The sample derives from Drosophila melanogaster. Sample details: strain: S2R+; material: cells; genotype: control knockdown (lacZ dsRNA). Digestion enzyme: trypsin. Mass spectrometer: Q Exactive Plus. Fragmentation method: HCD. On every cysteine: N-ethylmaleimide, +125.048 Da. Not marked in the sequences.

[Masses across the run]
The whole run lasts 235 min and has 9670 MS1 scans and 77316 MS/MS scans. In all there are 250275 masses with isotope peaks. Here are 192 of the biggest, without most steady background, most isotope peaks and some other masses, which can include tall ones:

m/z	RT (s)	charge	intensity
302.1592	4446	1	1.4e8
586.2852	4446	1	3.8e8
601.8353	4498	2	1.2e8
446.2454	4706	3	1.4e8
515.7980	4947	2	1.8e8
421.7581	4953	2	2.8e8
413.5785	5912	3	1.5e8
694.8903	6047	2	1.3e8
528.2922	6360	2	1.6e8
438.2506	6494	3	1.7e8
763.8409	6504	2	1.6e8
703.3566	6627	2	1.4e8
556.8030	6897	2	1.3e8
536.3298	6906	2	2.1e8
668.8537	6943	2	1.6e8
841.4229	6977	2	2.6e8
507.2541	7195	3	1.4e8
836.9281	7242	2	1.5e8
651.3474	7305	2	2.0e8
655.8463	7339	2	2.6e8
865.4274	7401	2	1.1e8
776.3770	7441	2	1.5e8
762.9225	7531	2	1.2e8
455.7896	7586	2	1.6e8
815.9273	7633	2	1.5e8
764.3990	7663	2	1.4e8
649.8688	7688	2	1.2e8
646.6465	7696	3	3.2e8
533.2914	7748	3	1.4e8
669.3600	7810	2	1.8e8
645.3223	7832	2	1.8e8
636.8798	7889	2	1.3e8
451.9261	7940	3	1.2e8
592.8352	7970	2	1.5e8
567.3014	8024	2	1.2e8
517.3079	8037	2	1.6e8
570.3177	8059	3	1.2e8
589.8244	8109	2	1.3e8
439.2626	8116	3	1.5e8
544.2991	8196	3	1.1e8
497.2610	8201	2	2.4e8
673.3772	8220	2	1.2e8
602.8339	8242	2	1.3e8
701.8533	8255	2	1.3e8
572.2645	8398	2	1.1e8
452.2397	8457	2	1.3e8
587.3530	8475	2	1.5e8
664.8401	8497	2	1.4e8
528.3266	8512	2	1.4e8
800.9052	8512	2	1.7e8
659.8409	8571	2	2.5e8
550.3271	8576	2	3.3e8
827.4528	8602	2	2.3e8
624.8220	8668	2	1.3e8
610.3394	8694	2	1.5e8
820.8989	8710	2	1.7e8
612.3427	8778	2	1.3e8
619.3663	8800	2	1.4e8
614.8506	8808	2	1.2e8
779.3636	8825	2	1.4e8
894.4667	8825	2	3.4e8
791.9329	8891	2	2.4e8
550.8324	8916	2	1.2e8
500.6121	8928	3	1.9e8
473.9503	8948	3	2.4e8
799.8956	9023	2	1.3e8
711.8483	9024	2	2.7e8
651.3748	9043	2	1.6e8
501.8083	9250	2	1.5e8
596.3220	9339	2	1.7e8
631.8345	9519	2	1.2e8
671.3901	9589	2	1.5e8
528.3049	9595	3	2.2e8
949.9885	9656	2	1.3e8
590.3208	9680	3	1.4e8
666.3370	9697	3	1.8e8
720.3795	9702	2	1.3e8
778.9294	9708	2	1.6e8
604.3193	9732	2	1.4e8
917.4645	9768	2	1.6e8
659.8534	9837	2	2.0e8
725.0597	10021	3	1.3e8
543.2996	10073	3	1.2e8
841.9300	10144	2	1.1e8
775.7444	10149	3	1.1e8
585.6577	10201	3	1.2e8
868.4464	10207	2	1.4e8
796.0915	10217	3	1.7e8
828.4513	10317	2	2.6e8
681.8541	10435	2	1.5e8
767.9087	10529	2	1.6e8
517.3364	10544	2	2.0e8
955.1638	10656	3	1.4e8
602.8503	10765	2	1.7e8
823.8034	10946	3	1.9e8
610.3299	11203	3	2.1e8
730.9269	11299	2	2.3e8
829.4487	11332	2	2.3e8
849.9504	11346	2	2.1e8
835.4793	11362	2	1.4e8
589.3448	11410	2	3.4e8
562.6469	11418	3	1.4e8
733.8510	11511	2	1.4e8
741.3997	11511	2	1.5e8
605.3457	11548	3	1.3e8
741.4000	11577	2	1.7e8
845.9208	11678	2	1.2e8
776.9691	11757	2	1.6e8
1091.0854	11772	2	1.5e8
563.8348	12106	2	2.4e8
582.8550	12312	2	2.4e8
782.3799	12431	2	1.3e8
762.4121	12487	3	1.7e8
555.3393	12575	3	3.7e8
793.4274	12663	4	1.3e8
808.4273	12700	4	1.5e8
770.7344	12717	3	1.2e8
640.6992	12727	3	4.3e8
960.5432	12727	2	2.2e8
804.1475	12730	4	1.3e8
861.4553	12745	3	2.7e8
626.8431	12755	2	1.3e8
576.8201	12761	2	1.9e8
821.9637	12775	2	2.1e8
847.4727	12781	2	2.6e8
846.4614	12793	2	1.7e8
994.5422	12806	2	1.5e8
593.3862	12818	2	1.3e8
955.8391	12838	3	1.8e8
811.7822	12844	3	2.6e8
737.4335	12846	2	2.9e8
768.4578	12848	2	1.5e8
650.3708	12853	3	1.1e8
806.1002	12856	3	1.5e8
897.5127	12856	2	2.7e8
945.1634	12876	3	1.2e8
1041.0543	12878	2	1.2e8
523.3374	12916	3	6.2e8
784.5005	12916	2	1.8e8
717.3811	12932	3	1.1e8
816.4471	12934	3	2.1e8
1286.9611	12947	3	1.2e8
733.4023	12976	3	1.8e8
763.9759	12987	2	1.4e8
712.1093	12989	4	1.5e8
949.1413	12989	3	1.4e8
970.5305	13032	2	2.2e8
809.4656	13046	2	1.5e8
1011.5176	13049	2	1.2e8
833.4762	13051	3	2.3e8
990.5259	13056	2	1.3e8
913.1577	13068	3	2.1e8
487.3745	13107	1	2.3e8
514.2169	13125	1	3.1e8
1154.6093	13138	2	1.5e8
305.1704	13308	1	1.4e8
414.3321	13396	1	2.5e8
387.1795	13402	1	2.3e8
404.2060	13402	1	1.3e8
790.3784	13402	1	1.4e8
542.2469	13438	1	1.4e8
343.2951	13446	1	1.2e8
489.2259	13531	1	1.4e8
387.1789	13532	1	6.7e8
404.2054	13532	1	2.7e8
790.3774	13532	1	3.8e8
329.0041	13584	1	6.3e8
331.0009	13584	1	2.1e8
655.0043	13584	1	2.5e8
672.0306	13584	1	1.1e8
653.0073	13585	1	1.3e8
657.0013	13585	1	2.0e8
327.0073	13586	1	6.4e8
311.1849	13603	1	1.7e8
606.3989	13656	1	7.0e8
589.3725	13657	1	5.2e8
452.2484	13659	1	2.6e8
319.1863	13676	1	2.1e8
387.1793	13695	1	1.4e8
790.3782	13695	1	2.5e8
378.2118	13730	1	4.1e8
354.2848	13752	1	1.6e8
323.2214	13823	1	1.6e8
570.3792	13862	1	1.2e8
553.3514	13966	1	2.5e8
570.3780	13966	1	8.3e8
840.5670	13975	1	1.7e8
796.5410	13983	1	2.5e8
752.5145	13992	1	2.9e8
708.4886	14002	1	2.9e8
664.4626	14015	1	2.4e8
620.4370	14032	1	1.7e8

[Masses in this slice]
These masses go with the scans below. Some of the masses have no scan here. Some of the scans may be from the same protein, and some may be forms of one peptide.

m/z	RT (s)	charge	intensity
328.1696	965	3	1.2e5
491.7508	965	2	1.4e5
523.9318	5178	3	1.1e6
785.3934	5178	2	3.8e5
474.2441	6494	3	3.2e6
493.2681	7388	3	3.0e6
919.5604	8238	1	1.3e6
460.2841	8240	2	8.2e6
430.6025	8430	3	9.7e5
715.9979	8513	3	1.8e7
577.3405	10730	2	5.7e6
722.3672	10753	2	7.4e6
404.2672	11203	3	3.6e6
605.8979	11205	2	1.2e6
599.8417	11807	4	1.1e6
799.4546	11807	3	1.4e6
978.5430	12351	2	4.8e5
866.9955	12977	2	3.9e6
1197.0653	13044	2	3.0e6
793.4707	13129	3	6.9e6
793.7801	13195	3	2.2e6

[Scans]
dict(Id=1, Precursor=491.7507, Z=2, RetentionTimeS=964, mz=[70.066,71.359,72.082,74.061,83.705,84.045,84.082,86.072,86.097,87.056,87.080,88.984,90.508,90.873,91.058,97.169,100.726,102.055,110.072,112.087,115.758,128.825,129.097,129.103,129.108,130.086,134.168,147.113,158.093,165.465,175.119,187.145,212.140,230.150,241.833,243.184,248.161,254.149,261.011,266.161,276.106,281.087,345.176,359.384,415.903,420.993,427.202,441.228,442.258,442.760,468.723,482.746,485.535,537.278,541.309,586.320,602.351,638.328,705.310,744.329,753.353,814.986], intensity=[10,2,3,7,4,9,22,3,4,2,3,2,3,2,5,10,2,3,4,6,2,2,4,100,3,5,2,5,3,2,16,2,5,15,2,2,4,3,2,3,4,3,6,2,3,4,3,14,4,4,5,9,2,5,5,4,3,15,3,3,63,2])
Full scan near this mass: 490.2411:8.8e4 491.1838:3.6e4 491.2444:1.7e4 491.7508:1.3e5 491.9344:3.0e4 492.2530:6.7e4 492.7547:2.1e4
Ranked matches: {"TKDTNTFR": "99%"}
Source protein: Uncharacterized protein (Dmel\CG4554, Q9W246)
Marked peaks:
y6	753.353
Imm-K-NH3	84.082
y1	175.119
y5	638.328
b2	230.150
y7(2+)	441.228
precursor-H2O(2+)	482.746
a1	74.061
Imm-R-NH3	112.087
b3	345.176
y4	537.278
b2-H2O	212.140
y1-NH3	158.093
Imm-N	87.056

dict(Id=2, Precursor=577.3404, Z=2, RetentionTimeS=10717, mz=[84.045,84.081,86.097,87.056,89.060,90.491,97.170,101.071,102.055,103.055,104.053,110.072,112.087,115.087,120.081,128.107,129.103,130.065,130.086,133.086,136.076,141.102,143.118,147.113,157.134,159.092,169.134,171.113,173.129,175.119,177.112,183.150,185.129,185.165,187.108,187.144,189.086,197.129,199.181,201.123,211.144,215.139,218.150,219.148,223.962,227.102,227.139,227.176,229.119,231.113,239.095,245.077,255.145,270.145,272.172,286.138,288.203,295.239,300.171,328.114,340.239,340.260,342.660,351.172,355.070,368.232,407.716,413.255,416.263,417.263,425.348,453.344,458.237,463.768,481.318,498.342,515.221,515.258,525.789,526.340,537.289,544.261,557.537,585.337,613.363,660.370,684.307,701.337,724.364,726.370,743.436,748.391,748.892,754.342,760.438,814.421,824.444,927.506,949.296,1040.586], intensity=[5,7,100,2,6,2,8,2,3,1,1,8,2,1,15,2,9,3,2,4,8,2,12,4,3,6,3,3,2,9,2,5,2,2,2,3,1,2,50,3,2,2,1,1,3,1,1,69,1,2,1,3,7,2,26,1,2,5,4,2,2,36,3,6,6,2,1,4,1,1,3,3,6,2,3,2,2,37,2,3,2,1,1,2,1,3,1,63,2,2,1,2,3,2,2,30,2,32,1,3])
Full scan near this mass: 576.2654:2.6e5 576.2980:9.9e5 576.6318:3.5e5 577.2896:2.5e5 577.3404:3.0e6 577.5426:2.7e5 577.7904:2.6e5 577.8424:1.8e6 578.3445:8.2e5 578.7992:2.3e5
Ranked matches: {"LLLLWGGEPR": "99%"}
Source protein: Uncharacterized protein (Dmel\CG4554, Q9W246)
Marked peaks:
Imm-L/I	86.097
b2	227.176
y6	701.337
a2	199.181
y5	515.258
b3	340.260
y8	927.506
y7	814.421
y2	272.172
y1	175.119
y2-NH3	255.145
y4	458.237
y6(2+)	351.172
Imm-W	159.092
Imm-E-H2O	84.045
LLW internal	413.255
LW internal	300.171
y6-NH3(2+)	342.660
b4	453.344
y9	1040.586
Imm-E	102.055
a4	425.348
LLLW internal	526.340
Imm-R-NH3	112.087
y6-NH3	684.307
EP internal	227.102
y7(2+)	407.716

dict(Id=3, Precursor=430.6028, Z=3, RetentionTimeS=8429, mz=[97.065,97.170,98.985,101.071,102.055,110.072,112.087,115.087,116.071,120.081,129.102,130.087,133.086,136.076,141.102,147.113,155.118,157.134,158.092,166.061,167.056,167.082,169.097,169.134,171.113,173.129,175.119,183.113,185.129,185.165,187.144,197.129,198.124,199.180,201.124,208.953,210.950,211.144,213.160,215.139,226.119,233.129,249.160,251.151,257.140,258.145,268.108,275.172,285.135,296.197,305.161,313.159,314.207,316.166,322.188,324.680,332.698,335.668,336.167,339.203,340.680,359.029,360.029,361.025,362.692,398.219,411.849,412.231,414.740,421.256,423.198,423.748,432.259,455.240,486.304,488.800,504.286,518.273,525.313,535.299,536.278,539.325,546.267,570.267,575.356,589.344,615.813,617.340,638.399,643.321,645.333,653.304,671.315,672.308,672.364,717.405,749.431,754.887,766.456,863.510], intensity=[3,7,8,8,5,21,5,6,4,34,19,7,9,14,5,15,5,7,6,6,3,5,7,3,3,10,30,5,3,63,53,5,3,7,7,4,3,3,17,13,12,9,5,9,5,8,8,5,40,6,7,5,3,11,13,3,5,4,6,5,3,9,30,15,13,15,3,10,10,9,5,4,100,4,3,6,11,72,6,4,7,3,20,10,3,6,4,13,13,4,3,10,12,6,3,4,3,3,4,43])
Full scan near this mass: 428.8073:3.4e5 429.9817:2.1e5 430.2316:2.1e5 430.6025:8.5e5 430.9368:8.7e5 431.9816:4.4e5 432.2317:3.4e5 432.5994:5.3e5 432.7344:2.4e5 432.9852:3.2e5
Ranked matches: {"IVTLPQLLHQK": "99%"}
Source protein: Uncharacterized protein (Dmel\CG4554, Q9W246)
Marked peaks:
y7(2+)	432.259
a2	185.165
y7	863.510
Imm-H	110.072
y1-H2O	129.102
b2	213.160
y1	147.113
y5	638.399
y3	412.231
y2-NH3	258.145
Imm-Q	101.071
y1-NH3	130.087
b3-H2O	296.197
y8(2+)	488.800
y4	525.313
PQLLH internal	589.344
LPQ internal	339.203
y2	275.172
y6	766.456
y7-NH3(2+)	423.748
PQLLHQ internal	717.405
b3	314.207
y9(2+)	539.325
y6-NH3	749.431

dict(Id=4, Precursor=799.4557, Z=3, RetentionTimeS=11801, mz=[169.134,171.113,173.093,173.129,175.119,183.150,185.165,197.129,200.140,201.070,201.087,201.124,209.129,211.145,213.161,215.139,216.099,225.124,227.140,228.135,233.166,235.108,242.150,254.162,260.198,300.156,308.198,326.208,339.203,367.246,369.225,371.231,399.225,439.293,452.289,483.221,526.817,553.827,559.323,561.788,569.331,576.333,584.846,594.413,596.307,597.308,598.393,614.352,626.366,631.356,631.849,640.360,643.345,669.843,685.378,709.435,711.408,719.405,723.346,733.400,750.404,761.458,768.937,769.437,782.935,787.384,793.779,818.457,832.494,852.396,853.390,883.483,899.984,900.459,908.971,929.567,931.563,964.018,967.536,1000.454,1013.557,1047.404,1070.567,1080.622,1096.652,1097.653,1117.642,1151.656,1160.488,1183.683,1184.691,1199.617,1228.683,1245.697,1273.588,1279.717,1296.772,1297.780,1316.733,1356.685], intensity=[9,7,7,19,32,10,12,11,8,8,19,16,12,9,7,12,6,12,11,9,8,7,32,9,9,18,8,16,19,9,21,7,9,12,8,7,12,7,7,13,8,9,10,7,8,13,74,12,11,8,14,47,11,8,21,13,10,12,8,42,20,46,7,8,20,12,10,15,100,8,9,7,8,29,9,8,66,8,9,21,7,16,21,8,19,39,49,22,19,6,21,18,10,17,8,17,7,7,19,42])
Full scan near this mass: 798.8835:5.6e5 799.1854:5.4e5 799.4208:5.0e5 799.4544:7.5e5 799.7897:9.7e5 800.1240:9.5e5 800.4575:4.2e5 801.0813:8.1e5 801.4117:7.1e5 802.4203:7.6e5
Ranked matches: {"RPLKVDGNSLAQWVAYPLQLK": "99%"}
Source protein: Uncharacterized protein (Dmel\CG4554, Q9W246)
Marked peaks:
y7	832.494
y5	598.393
y8	931.563
y9	1117.642
b12(2+)	640.360
y6	761.458
b13(2+)	733.400
b3-H2O(2+)	175.119
LQ internal	242.150
b11	1151.656
b14(2+)	782.935
y11	1316.733
SL-CO internal	173.129
PLQ internal	339.203
b12	1279.717
y10	1245.697
SL internal	201.124
b15(2+)	818.457
b12-NH3(2+)	631.849
b6	709.435
y10-NH3	1228.683
precursor-NH3(3+)	793.779
PL-CO internal	183.150
b3	367.246
b2	254.162
y2	260.198
b11(2+)	576.333
PL internal	211.145
b9	967.536
b10	1080.622
b12-H2O(2+)	631.356
PLQL internal	452.289
b16(2+)	899.984
y3-NH3	371.231
y9(2+)	559.323
b5	594.413
VA internal	171.113
AY internal	235.108

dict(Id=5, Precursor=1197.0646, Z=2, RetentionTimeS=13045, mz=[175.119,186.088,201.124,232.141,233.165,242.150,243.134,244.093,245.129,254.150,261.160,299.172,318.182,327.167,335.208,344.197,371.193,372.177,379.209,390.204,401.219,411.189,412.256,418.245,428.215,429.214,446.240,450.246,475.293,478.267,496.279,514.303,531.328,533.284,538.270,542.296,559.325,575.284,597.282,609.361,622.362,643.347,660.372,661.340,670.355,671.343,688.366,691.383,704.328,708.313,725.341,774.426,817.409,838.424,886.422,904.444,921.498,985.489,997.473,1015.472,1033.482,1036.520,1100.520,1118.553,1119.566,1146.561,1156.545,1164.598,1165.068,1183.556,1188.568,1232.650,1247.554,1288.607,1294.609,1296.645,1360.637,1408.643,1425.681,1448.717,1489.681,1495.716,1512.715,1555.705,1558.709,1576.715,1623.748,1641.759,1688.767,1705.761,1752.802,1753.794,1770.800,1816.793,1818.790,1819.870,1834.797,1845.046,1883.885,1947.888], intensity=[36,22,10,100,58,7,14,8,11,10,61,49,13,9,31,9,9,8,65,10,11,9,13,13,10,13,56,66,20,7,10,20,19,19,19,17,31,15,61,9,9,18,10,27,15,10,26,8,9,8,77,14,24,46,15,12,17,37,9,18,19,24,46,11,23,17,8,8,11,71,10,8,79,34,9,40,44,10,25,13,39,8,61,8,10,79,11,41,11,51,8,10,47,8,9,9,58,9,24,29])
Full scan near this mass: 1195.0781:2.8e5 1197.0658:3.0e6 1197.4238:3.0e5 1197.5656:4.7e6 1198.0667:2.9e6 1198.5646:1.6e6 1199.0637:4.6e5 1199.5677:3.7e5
Ranked matches: {"FLGQLEESEIM(ox)DFLQM(ox)AFGR": "99%"}
Source protein: Uncharacterized protein (Dmel\CG4554, Q9W246)
Marked peaks:
y2	232.141
y10	1247.554
y13	1576.715
y6	725.341
y10-CH4SO	1183.556
y4	450.246
y3	379.209
y5	597.282
y13-CH4SO	1512.715
b2	261.160
y15	1834.797
a2	233.165
b4	446.240
y14	1705.761
LGQ internal	299.172
y15-CH4SO	1770.800
y9	1100.520
y7	838.424
y11	1360.637
y14-CH4SO	1641.759
y11-CH4SO	1296.645
y12	1489.681
y8	985.489
y1	175.119
b5	559.325
y16	1947.888
y6-CH4SO	661.340
b6	688.366
y12-CH4SO	1425.681
b7	817.409
y9-CH4SO	1036.520
y16-CH4SO	1883.885
GQ internal	186.088
b9	1033.482
y5-CH4SO	533.284
a5	531.328
b9-H2O	1015.472
b10	1146.561
y8-CH4SO	921.498
b5-NH3	542.296
b6-H2O	670.355
LE internal	243.134
y7-CH4SO	774.426
b4-NH3	429.214
a4	418.245
LGQL internal	412.256
b3	318.182
b8	904.444
precursor-CH4SO(2+)	1165.068
GQLE internal	428.215
b6-NH3	671.343
a6	660.372
b12	1408.643
y13-H2O	1558.709
QLE internal	371.193
LEE internal	372.177
y6-NH3	708.313
y15-H2O	1816.793
b13	1555.705
QL internal	242.150

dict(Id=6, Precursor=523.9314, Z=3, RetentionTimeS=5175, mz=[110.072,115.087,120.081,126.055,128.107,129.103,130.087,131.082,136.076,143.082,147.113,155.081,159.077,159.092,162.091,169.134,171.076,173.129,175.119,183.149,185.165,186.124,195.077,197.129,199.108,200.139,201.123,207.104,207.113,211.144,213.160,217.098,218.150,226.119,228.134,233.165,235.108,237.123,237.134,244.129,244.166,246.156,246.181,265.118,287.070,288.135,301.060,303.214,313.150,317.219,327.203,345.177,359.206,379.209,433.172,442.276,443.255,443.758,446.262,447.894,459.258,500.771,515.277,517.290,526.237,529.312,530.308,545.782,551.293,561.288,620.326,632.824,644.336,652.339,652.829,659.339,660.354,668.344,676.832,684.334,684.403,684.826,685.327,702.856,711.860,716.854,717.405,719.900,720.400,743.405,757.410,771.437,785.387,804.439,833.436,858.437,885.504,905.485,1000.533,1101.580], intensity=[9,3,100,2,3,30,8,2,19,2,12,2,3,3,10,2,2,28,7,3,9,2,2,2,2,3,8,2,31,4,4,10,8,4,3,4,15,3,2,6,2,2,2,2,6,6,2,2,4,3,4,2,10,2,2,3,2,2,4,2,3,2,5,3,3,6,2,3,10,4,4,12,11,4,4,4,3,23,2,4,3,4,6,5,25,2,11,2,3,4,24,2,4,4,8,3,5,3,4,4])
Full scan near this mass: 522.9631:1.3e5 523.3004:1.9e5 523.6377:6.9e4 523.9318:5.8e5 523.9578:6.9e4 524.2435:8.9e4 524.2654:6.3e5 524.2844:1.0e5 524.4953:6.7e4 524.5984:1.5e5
Ranked matches: {"FSAYTDKPVDEVAK": "99%"}
Source protein: Uncharacterized protein (Dmel\CG4554, Q9W246)
Marked peaks:
Imm-F	120.081
a2	207.113
y1-H2O	129.103
y13(2+)	711.860
y7	757.410
y12(2+)	668.344
Imm-Y	136.076
b2	235.108
y1	147.113
y11(2+)	632.824
b2-H2O	217.098
y10(2+)	551.293
y1-NH3	130.087
y2-NH3	201.123
y2	218.150
b3-H2O	288.135
y8	885.504
y13-H2O(2+)	702.856
y5	561.288
y9	1000.533
y10	1101.580
y4	446.262
y12-H2O(2+)	659.339
SA internal	159.077
y3	317.219
y6	660.354
y2-H2O	200.139
YT-CO internal	237.123
SA-CO internal	131.082
PV internal	197.129
YT internal	265.118
PV-CO internal	169.134
y7(2+)	379.209
y9(2+)	500.771
TDK internal	345.177
y8(2+)	443.255
Further peaks fit a co-eluting peptide: AATSPALFNR [z=2] - b2 143.082, y1 175.119, b3 244.129, y6 717.405, y7 804.439, y8 905.485

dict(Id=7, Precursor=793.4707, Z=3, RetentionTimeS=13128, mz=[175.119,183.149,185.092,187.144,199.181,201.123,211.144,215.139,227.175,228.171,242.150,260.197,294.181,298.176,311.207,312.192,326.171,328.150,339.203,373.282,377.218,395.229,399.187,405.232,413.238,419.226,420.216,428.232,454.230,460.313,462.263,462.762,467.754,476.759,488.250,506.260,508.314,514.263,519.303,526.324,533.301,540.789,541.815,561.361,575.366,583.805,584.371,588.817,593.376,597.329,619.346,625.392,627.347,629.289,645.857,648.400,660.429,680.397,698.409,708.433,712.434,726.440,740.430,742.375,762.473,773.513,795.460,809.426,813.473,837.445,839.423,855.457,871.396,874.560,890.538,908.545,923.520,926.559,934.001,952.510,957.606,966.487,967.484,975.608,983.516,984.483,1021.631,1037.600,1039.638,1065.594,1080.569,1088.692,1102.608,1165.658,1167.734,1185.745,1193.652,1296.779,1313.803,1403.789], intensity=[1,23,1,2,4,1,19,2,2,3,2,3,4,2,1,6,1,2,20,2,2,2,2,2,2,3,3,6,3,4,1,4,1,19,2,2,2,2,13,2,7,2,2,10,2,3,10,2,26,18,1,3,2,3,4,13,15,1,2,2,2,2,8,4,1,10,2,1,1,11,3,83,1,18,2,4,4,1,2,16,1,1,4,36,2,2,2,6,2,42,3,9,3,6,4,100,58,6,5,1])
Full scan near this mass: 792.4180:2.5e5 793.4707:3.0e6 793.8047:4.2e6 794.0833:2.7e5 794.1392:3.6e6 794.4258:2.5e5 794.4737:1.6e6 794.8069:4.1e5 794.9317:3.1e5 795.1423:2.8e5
Ranked matches: {"LLDRELDPLQPLTTLVTSLLK": "99%"}
Source protein: Uncharacterized protein (Dmel\CG4554, Q9W246)
Marked peaks:
y11	1185.745
b7	855.457
b10	1193.652
b9	1065.594
y9	975.608
y11(2+)	593.376
PL-CO internal	183.149
PLQ internal	339.203
PL internal	211.144
b8(2+)	476.759
b10(2+)	597.329
y8	874.560
b8	952.510
y6	660.429
y12-H2O(2+)	648.400
b7-H2O	837.445
y11-H2O(2+)	584.371
y7	773.513
y5	561.361
y10	1088.692
b6	740.430
b9(2+)	533.301
a9	1037.600
y12-NH3	1296.779
PLT internal	312.192
a10	1165.658
b7(2+)	428.232
y12	1313.803
y4	460.313
y11-H2O	1167.734
a2	199.181
b11(2+)	645.857
PLT-H2O internal	294.181
PLTTLV internal	625.392
DPLQ internal	454.230
y2	260.197
b7-H2O(2+)	419.226
PLTTL internal	526.324
b5	627.347
b2	227.175
LT internal	215.139
LDRE internal	514.263
LQ internal	242.150
a6	712.434
y3	373.282
b10-NH3(2+)	588.817
PLTT internal	413.238
y3(2+)	187.144
LDP internal	326.171
y14(2+)	762.473
VT internal	201.123
b12	1403.789
y9-H2O	957.606
b8-H2O(2+)	467.754

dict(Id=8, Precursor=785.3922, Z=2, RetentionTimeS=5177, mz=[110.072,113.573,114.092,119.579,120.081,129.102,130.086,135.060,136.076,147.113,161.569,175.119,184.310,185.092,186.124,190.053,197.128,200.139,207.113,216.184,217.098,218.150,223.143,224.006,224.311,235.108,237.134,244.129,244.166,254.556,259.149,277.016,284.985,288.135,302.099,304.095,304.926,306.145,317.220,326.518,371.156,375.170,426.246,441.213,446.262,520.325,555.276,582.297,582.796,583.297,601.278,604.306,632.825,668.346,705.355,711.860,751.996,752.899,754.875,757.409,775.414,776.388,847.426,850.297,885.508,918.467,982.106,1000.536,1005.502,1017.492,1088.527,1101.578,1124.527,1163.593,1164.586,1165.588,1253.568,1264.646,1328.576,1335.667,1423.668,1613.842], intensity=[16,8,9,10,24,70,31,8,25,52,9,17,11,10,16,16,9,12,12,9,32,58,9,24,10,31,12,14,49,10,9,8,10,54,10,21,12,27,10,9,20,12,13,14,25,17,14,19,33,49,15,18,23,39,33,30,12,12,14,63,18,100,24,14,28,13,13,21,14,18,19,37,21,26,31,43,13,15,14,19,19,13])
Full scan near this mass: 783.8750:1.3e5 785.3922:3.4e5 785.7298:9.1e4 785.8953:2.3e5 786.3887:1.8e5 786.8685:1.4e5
Same neutral mass as scan 6, at another charge and at about the same time. Recurring here: that scan's y4, y7, y8, y9, y10, y11(2+), y12(2+) and y13(2+).
Ranked matches: {"FSAYTDKPVDEVAK": "99%"}
Source protein: Uncharacterized protein (Dmel\CG4554, Q9W246)
Marked peaks:
precursor-H2O(2+)	776.388
y1-H2O	129.102
y7	757.409
y2	218.150
b3-H2O	288.135
y1	147.113
y12(2+)	668.346
y10	1101.578
b2-H2O	217.098
b2	235.108
y1-NH3	130.086
y13(2+)	711.860
y8	885.508
b3	306.145
y4	446.262
Imm-Y	136.076
Imm-F	120.081
y11(2+)	632.825
b10	1124.527
y9	1000.536
b13	1423.668
y11	1264.646
DK internal	244.129
b11	1253.568
y2-H2O	200.139
a2	207.113
y3	317.220
PV internal	197.128

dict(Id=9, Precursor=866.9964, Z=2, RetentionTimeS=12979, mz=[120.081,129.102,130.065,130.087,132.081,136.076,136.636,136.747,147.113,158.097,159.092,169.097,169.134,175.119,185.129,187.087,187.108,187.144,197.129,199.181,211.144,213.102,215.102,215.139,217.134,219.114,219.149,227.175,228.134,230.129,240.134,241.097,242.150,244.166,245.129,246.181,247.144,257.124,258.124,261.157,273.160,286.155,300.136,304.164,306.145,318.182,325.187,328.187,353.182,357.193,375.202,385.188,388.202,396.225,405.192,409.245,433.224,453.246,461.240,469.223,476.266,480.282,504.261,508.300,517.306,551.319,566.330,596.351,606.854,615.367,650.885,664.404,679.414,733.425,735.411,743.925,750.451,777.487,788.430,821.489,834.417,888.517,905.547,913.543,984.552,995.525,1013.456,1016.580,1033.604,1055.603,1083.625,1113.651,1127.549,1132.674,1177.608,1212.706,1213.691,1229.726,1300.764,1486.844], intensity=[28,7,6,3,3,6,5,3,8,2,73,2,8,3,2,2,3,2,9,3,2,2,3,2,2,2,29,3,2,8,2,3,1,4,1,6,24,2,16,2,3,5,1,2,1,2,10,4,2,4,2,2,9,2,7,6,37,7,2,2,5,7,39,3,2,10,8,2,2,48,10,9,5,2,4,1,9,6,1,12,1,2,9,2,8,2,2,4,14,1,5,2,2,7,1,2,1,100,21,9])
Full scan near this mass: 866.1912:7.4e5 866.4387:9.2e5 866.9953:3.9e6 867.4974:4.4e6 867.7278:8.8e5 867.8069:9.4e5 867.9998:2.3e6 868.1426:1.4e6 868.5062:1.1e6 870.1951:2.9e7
Ranked matches: {"FVWAPVQQLLAAYVK": "99%"}
Source protein: Uncharacterized protein (Dmel\CG4554, Q9W246)
Marked peaks:
y11	1229.726
Imm-W	159.092
y11(2+)	615.367
b4	504.261
b3	433.224
a2	219.149
Imm-F	120.081
b2	247.144
y12	1300.764
WA internal	258.124
y9	1033.604
y12(2+)	650.885
y5	551.319
PVQ internal	325.187
y6	664.404
y13	1486.844
y8	905.547
PV internal	197.129
PV-CO internal	169.134
y1	147.113
WA-CO internal	230.129
PVQQL internal	566.330
y4	480.282
y10	1132.674
PVQQ internal	453.246
y1-H2O	129.102
y7	777.487
y2	246.181
Imm-Y	136.076
y3	409.245
PVQQLL internal	679.414
a4	476.266
VW internal	286.155
VWA internal	357.193
y9-NH3	1016.580
y13-NH3(2+)	735.411
y1-NH3	130.087
LL-CO internal	199.181
LL internal	227.175
y11-NH3(2+)	606.854
y9(2+)	517.306
LA internal	185.129
VQ internal	228.134
AP internal	169.097
QQ internal	257.124
y11-NH3	1212.706
y8-NH3	888.517
APVQ internal	396.225
AAY internal	306.145
y13(2+)	743.925
QL internal	242.150

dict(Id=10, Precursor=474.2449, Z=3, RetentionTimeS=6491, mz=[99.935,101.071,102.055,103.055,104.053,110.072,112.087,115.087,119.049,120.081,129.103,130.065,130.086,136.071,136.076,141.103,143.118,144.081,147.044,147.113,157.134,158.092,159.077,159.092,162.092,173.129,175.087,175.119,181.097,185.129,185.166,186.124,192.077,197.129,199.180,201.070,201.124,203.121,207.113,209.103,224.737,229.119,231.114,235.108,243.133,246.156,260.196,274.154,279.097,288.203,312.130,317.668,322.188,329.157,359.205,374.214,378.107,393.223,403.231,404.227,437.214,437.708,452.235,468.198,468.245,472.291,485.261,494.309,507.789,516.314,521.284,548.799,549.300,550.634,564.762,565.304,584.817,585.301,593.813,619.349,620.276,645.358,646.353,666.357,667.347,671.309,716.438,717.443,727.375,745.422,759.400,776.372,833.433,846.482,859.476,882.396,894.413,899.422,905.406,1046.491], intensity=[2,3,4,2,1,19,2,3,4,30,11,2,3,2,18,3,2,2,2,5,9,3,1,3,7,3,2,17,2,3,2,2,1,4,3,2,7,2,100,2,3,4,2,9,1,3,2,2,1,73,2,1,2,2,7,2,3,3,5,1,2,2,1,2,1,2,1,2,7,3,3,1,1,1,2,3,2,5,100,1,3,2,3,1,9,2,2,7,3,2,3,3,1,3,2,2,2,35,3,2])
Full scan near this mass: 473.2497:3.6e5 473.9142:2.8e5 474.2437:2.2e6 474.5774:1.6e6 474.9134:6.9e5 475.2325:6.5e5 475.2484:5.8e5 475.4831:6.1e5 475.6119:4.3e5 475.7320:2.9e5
Ranked matches: {"SFGDRVNEIDLR": "99%"}
Source protein: Uncharacterized protein (Dmel\CG4554, Q9W246)
Marked peaks:
a2	207.113
y10(2+)	593.813
y2	288.203
Imm-F	120.081
y1	175.119
b2	235.108
y11(2+)	667.347
y8(2+)	507.789
ID-CO internal	201.124
y3	403.231
y10-NH3(2+)	585.301
Imm-E	102.055
ID internal	229.119
b7	776.372
y9(2+)	565.304
y4	516.314
y1-NH3	158.092
b8	905.406
y6	759.400
Imm-R-NH3	112.087
y5	645.358
GDR internal	329.157
precursor-H2O(3+)	468.245
EI internal	243.133

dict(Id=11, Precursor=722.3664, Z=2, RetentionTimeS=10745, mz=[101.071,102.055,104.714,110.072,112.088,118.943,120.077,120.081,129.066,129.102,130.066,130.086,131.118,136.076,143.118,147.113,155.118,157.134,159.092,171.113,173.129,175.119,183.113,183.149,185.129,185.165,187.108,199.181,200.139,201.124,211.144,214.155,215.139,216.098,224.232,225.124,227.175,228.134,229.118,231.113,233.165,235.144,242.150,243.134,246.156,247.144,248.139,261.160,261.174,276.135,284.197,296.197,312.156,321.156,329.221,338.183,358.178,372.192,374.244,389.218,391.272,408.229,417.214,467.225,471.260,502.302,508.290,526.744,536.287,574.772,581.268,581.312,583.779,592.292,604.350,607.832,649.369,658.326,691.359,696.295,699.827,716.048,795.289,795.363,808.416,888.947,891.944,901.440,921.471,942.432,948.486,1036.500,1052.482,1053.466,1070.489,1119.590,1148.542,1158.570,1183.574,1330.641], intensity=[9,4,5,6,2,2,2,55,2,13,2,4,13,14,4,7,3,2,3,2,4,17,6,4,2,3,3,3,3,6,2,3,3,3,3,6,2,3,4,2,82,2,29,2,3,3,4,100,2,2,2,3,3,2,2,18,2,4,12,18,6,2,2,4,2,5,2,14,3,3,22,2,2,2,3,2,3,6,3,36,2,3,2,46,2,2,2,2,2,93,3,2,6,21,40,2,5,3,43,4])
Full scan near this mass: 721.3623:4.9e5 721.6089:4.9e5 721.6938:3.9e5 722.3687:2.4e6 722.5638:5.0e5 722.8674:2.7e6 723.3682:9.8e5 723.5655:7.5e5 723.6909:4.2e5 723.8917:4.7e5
Ranked matches: {"LFLQFVDNEYR": "99%"}
Source protein: Uncharacterized protein (Dmel\CG4554, Q9W246)
Marked peaks:
b2	261.160
y7	942.432
a2	233.165
Imm-F	120.081
y6	795.363
y9	1183.574
y8	1070.489
y5	696.295
LQ internal	242.150
y4	581.268
y8-NH3	1053.466
y2	338.183
FLQ internal	389.218
y1	175.119
Imm-Y	136.076
y8-H2O(2+)	526.744
b3	374.244
Imm-Q	101.071
y8-H2O	1052.482
b4	502.302
y3	467.225
y10	1330.641
QF-CO internal	248.139
Imm-E	102.055
FLQF internal	536.287
LQ-CO internal	214.155
FV internal	247.144
b5	649.369
y2-NH3	321.156
QF internal	276.135
y9-NH3(2+)	583.779
y9(2+)	592.292
Imm-R-NH3	112.088

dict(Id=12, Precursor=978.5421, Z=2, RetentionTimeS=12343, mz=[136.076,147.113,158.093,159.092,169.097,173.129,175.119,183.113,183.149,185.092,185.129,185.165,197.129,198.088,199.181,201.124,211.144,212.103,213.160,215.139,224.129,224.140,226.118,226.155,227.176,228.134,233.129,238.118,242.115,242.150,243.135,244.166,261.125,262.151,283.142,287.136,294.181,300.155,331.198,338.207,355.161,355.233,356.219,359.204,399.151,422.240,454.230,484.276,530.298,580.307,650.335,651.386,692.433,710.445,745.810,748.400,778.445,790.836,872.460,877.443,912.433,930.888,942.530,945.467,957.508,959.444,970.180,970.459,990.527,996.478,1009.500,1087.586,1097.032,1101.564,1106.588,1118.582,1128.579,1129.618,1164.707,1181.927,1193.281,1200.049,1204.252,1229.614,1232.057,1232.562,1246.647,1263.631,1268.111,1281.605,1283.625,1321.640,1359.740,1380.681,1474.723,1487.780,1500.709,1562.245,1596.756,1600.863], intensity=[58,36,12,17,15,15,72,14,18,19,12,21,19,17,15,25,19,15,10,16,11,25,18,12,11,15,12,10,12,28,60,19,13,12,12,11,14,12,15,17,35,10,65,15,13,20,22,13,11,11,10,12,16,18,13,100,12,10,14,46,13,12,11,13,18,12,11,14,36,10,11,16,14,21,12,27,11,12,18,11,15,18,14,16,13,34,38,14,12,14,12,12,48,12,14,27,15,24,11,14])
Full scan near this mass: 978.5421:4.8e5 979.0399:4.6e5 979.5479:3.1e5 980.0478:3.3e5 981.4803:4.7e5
Ranked matches: {"ELLLQLQQLEPASAQFK": "99%"}
Source protein: Uncharacterized protein (Dmel\CG4554, Q9W246)
Marked peaks:
y7	748.400
b3	356.219
b2	243.135
y12	1359.740
y8	877.443
y11	1246.647
y1	147.113
y9	990.527
y13	1487.780
y10	1118.582
y10-NH3	1101.564
y3	422.240
b6	710.445
b3-H2O	338.207
y11-NH3	1229.614
a2	215.139
b6-H2O	692.433
y2	294.181
y14	1600.863
SAQ internal	287.136
y5	580.307
LLQ internal	355.233

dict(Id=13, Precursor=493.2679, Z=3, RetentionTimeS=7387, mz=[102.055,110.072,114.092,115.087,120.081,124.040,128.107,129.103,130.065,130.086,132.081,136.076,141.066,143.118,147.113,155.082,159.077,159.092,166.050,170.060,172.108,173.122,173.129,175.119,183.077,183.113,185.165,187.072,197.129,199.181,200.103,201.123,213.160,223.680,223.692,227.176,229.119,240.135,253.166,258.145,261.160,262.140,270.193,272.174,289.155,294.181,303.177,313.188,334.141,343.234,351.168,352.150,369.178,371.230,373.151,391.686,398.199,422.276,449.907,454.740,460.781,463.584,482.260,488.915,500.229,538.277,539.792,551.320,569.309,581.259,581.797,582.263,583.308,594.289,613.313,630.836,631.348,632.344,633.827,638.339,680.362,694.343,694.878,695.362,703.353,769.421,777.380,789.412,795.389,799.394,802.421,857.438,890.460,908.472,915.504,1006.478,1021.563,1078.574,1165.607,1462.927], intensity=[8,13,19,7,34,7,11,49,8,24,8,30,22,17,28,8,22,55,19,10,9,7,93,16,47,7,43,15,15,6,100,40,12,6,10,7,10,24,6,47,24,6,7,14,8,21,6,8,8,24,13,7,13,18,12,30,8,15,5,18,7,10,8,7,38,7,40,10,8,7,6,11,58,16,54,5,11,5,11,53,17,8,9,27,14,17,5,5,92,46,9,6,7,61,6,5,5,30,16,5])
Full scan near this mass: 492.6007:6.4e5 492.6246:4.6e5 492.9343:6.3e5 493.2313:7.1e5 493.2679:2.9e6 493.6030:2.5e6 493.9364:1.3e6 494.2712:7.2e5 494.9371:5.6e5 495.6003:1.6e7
Ranked matches: {"AQLSGLIDEEKFK": "99%"}
Source protein: Uncharacterized protein (Dmel\CG4554, Q9W246)
Marked peaks:
b2	200.103
y6	795.389
y7	908.472
y10(2+)	583.308
y1-H2O	129.103
LSG internal	258.145
b2-NH3	183.077
y9(2+)	539.792
Imm-F	120.081
y9	1078.574
y1	147.113
y12-NH3(2+)	695.362
LSG-H2O internal	240.135
y1-NH3	130.086
y2	294.181
LSGL internal	371.230
y7(2+)	454.740
y5	680.362
y10	1165.607
y3	422.276
y4	551.320
a2	172.108
y12-H2O(2+)	694.878
b3	313.188
y6(2+)	398.199
Imm-E	102.055
y7-H2O	890.460
y8	1021.563
y6-H2O	777.380

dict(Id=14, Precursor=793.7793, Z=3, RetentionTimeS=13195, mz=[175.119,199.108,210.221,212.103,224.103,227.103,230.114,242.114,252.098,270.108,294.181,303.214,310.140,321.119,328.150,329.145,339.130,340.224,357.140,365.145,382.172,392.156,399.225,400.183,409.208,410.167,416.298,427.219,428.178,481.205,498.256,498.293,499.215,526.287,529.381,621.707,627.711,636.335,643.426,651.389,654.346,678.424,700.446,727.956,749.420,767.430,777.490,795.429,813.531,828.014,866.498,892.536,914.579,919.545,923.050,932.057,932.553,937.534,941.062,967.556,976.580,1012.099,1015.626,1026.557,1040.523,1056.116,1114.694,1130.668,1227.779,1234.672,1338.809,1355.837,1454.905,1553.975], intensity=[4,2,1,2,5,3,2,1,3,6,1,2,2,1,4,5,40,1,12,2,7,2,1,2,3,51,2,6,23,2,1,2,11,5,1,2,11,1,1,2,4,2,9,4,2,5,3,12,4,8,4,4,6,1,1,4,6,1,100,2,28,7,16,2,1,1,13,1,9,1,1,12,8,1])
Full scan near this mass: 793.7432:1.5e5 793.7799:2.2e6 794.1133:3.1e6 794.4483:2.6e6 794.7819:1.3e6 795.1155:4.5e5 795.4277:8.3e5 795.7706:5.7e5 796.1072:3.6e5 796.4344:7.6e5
Ranked matches: {"(pyro)-QSASAAPETVVQLVTTLGNLLKR": "99%"}
Source protein: Uncharacterized protein (Dmel\CG4554, Q9W246)
Marked peaks:
y17(2+)	941.062
b5-H2O	410.167
b4-H2O	339.130
y18(2+)	976.580
b5	428.178
y9	1015.626
y10	1114.694
b4	357.140
y12	1355.837
b6	499.215
y6	700.446
y11	1227.779
y13	1454.905
y15(2+)	828.014
y19(2+)	1012.099
y8	914.579
PETV internal	427.219
b3	270.108
y17-NH3(2+)	932.553
PETVV internal	526.287
a4	329.145
y7	813.531
y13(2+)	727.956
PET internal	328.150
y1	175.119
PETVVQ internal	654.346
y17-H2O(2+)	932.057
y16(2+)	892.536
PE internal	227.103
b3-H2O	252.098
y14(2+)	777.490
PET-H2O internal	310.140
a5	400.183
b6-H2O	481.205
ASA-H2O internal	212.103
y2	303.214
y12(2+)	678.424
PE-CO internal	199.108
y3	416.298
ASA internal	230.114
y5	643.426
y4	529.381
a3	242.114
y14	1553.975
y12-NH3	1338.809

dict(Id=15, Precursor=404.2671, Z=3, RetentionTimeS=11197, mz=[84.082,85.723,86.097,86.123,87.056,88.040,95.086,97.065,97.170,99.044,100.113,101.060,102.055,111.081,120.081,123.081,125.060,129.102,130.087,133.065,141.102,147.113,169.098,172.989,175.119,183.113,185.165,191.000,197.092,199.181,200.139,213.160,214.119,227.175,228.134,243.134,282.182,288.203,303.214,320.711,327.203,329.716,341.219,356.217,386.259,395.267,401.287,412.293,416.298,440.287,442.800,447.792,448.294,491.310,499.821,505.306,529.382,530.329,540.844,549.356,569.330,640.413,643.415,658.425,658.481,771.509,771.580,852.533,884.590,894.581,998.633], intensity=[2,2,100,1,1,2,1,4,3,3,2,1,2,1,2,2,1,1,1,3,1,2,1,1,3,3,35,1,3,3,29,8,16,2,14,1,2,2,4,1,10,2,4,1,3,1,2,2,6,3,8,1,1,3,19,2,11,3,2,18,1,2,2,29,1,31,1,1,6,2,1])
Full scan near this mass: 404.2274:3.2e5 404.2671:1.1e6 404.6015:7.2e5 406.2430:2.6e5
Ranked matches: {"IVNLLELIRK": "99%"}
Source protein: Uncharacterized protein (Dmel\CG4554, Q9W246)
Marked peaks:
Imm-L/I	86.097
a2	185.165
y6	771.509
y3-NH3(2+)	200.139
y5	658.425
y8(2+)	499.821
y9(2+)	549.356
VN internal	214.119
NL internal	228.134
y4	529.382
b3	327.203
b2	213.160
y7(2+)	442.800
y3	416.298
y7	884.590
NLL internal	341.219
y2	303.214
y6(2+)	386.259
LL-CO internal	199.181
y8-NH3(2+)	491.310
b4	440.287
y5-H2O	640.413
y1	147.113
Imm-E	102.055
y9-NH3(2+)	540.844
LL internal	227.175
Imm-K-NH3	84.082
a4	412.293
y5(2+)	329.716
Imm-N	87.056
LE internal	243.134
y8	998.633
y5-H2O(2+)	320.711
y1-NH3	130.087
y1-H2O	129.102
LLE internal	356.217

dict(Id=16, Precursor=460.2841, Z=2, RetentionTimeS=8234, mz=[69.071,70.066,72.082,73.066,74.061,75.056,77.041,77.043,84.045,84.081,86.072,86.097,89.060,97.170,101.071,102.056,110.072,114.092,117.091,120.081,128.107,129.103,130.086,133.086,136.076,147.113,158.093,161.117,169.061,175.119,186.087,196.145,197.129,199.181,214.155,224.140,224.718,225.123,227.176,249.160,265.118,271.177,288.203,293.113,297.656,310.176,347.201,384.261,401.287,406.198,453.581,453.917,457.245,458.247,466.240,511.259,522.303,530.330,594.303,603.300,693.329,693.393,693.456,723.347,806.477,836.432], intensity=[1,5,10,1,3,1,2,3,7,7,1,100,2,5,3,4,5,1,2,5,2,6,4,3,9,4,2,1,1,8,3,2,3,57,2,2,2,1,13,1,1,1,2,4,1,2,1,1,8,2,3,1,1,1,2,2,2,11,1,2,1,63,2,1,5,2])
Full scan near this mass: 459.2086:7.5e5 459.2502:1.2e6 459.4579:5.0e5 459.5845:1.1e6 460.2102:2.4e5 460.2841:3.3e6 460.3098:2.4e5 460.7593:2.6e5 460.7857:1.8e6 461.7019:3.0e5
Ranked matches: {"LIYEILR": "95%"}
Source protein: Uncharacterized protein (Dmel\CG4554, Q9W246)
Marked peaks:
Imm-L/I	86.097
y5	693.393
a2	199.181
b2	227.176
y4	530.330
Imm-Y	136.076
y3	401.287
y1	175.119
Imm-E-H2O	84.045
y6	806.477
YE internal	293.113
Imm-E	102.056
y2	288.203
IYE internal	406.198
y1-NH3	158.093
y5(2+)	347.201
y3-NH3	384.261
y2-NH3	271.177
YE-CO internal	265.118
Further peaks fit a co-eluting peptide: QLIGQLEHFYK [z=3] - y1 147.113, y2 310.176, y3 457.245, y4 594.303, y5 723.347, y6 836.432

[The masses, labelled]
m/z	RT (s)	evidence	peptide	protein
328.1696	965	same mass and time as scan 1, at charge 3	TKDTNTFR	Uncharacterized protein (Q9W246)
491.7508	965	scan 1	TKDTNTFR	Uncharacterized protein (Q9W246)
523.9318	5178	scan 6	FSAYTDKPVDEVAK	Uncharacterized protein (Q9W246)
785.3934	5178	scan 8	FSAYTDKPVDEVAK	Uncharacterized protein (Q9W246)
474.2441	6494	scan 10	SFGDRVNEIDLR	Uncharacterized protein (Q9W246)
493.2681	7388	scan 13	AQLSGLIDEEKFK	Uncharacterized protein (Q9W246)
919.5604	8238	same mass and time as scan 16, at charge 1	LIYEILR	Uncharacterized protein (Q9W246)
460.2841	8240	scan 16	LIYEILR	Uncharacterized protein (Q9W246)
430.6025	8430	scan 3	IVTLPQLLHQK	Uncharacterized protein (Q9W246)
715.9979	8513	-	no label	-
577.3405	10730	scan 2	LLLLWGGEPR	Uncharacterized protein (Q9W246)
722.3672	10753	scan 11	LFLQFVDNEYR	Uncharacterized protein (Q9W246)
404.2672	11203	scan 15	IVNLLELIRK	Uncharacterized protein (Q9W246)
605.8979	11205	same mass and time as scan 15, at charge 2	IVNLLELIRK	Uncharacterized protein (Q9W246)
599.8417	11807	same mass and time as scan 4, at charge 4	RPLKVDGNSLAQWVAYPLQLK	Uncharacterized protein (Q9W246)
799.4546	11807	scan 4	RPLKVDGNSLAQWVAYPLQLK	Uncharacterized protein (Q9W246)
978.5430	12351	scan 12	ELLLQLQQLEPASAQFK	Uncharacterized protein (Q9W246)
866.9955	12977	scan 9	FVWAPVQQLLAAYVK	Uncharacterized protein (Q9W246)
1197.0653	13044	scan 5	FLGQLEESEIM(ox)DFLQM(ox)AFGR	Uncharacterized protein (Q9W246)
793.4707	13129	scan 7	LLDRELDPLQPLTTLVTSLLK	Uncharacterized protein (Q9W246)
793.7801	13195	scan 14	(pyro)-QSASAAPETVVQLVTTLGNLLKR	Uncharacterized protein (Q9W246)

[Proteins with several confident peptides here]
- Scans 1, 2, 3, 4, 5, 6, 7, 8, 9, 10, 11, 12, 13, 14, 15 and 16: 15 peptides of Uncharacterized protein (Dmel\CG4554, Q9W246). These scans cover residues 8-15, 18-29, 78-88, 233-239, 345-365, 439-459, 632-648, 674-688, 777-787, 903-915, 967-1000, 1020-1029, 1127-1136 and 1257-1279 of its 2733 residues.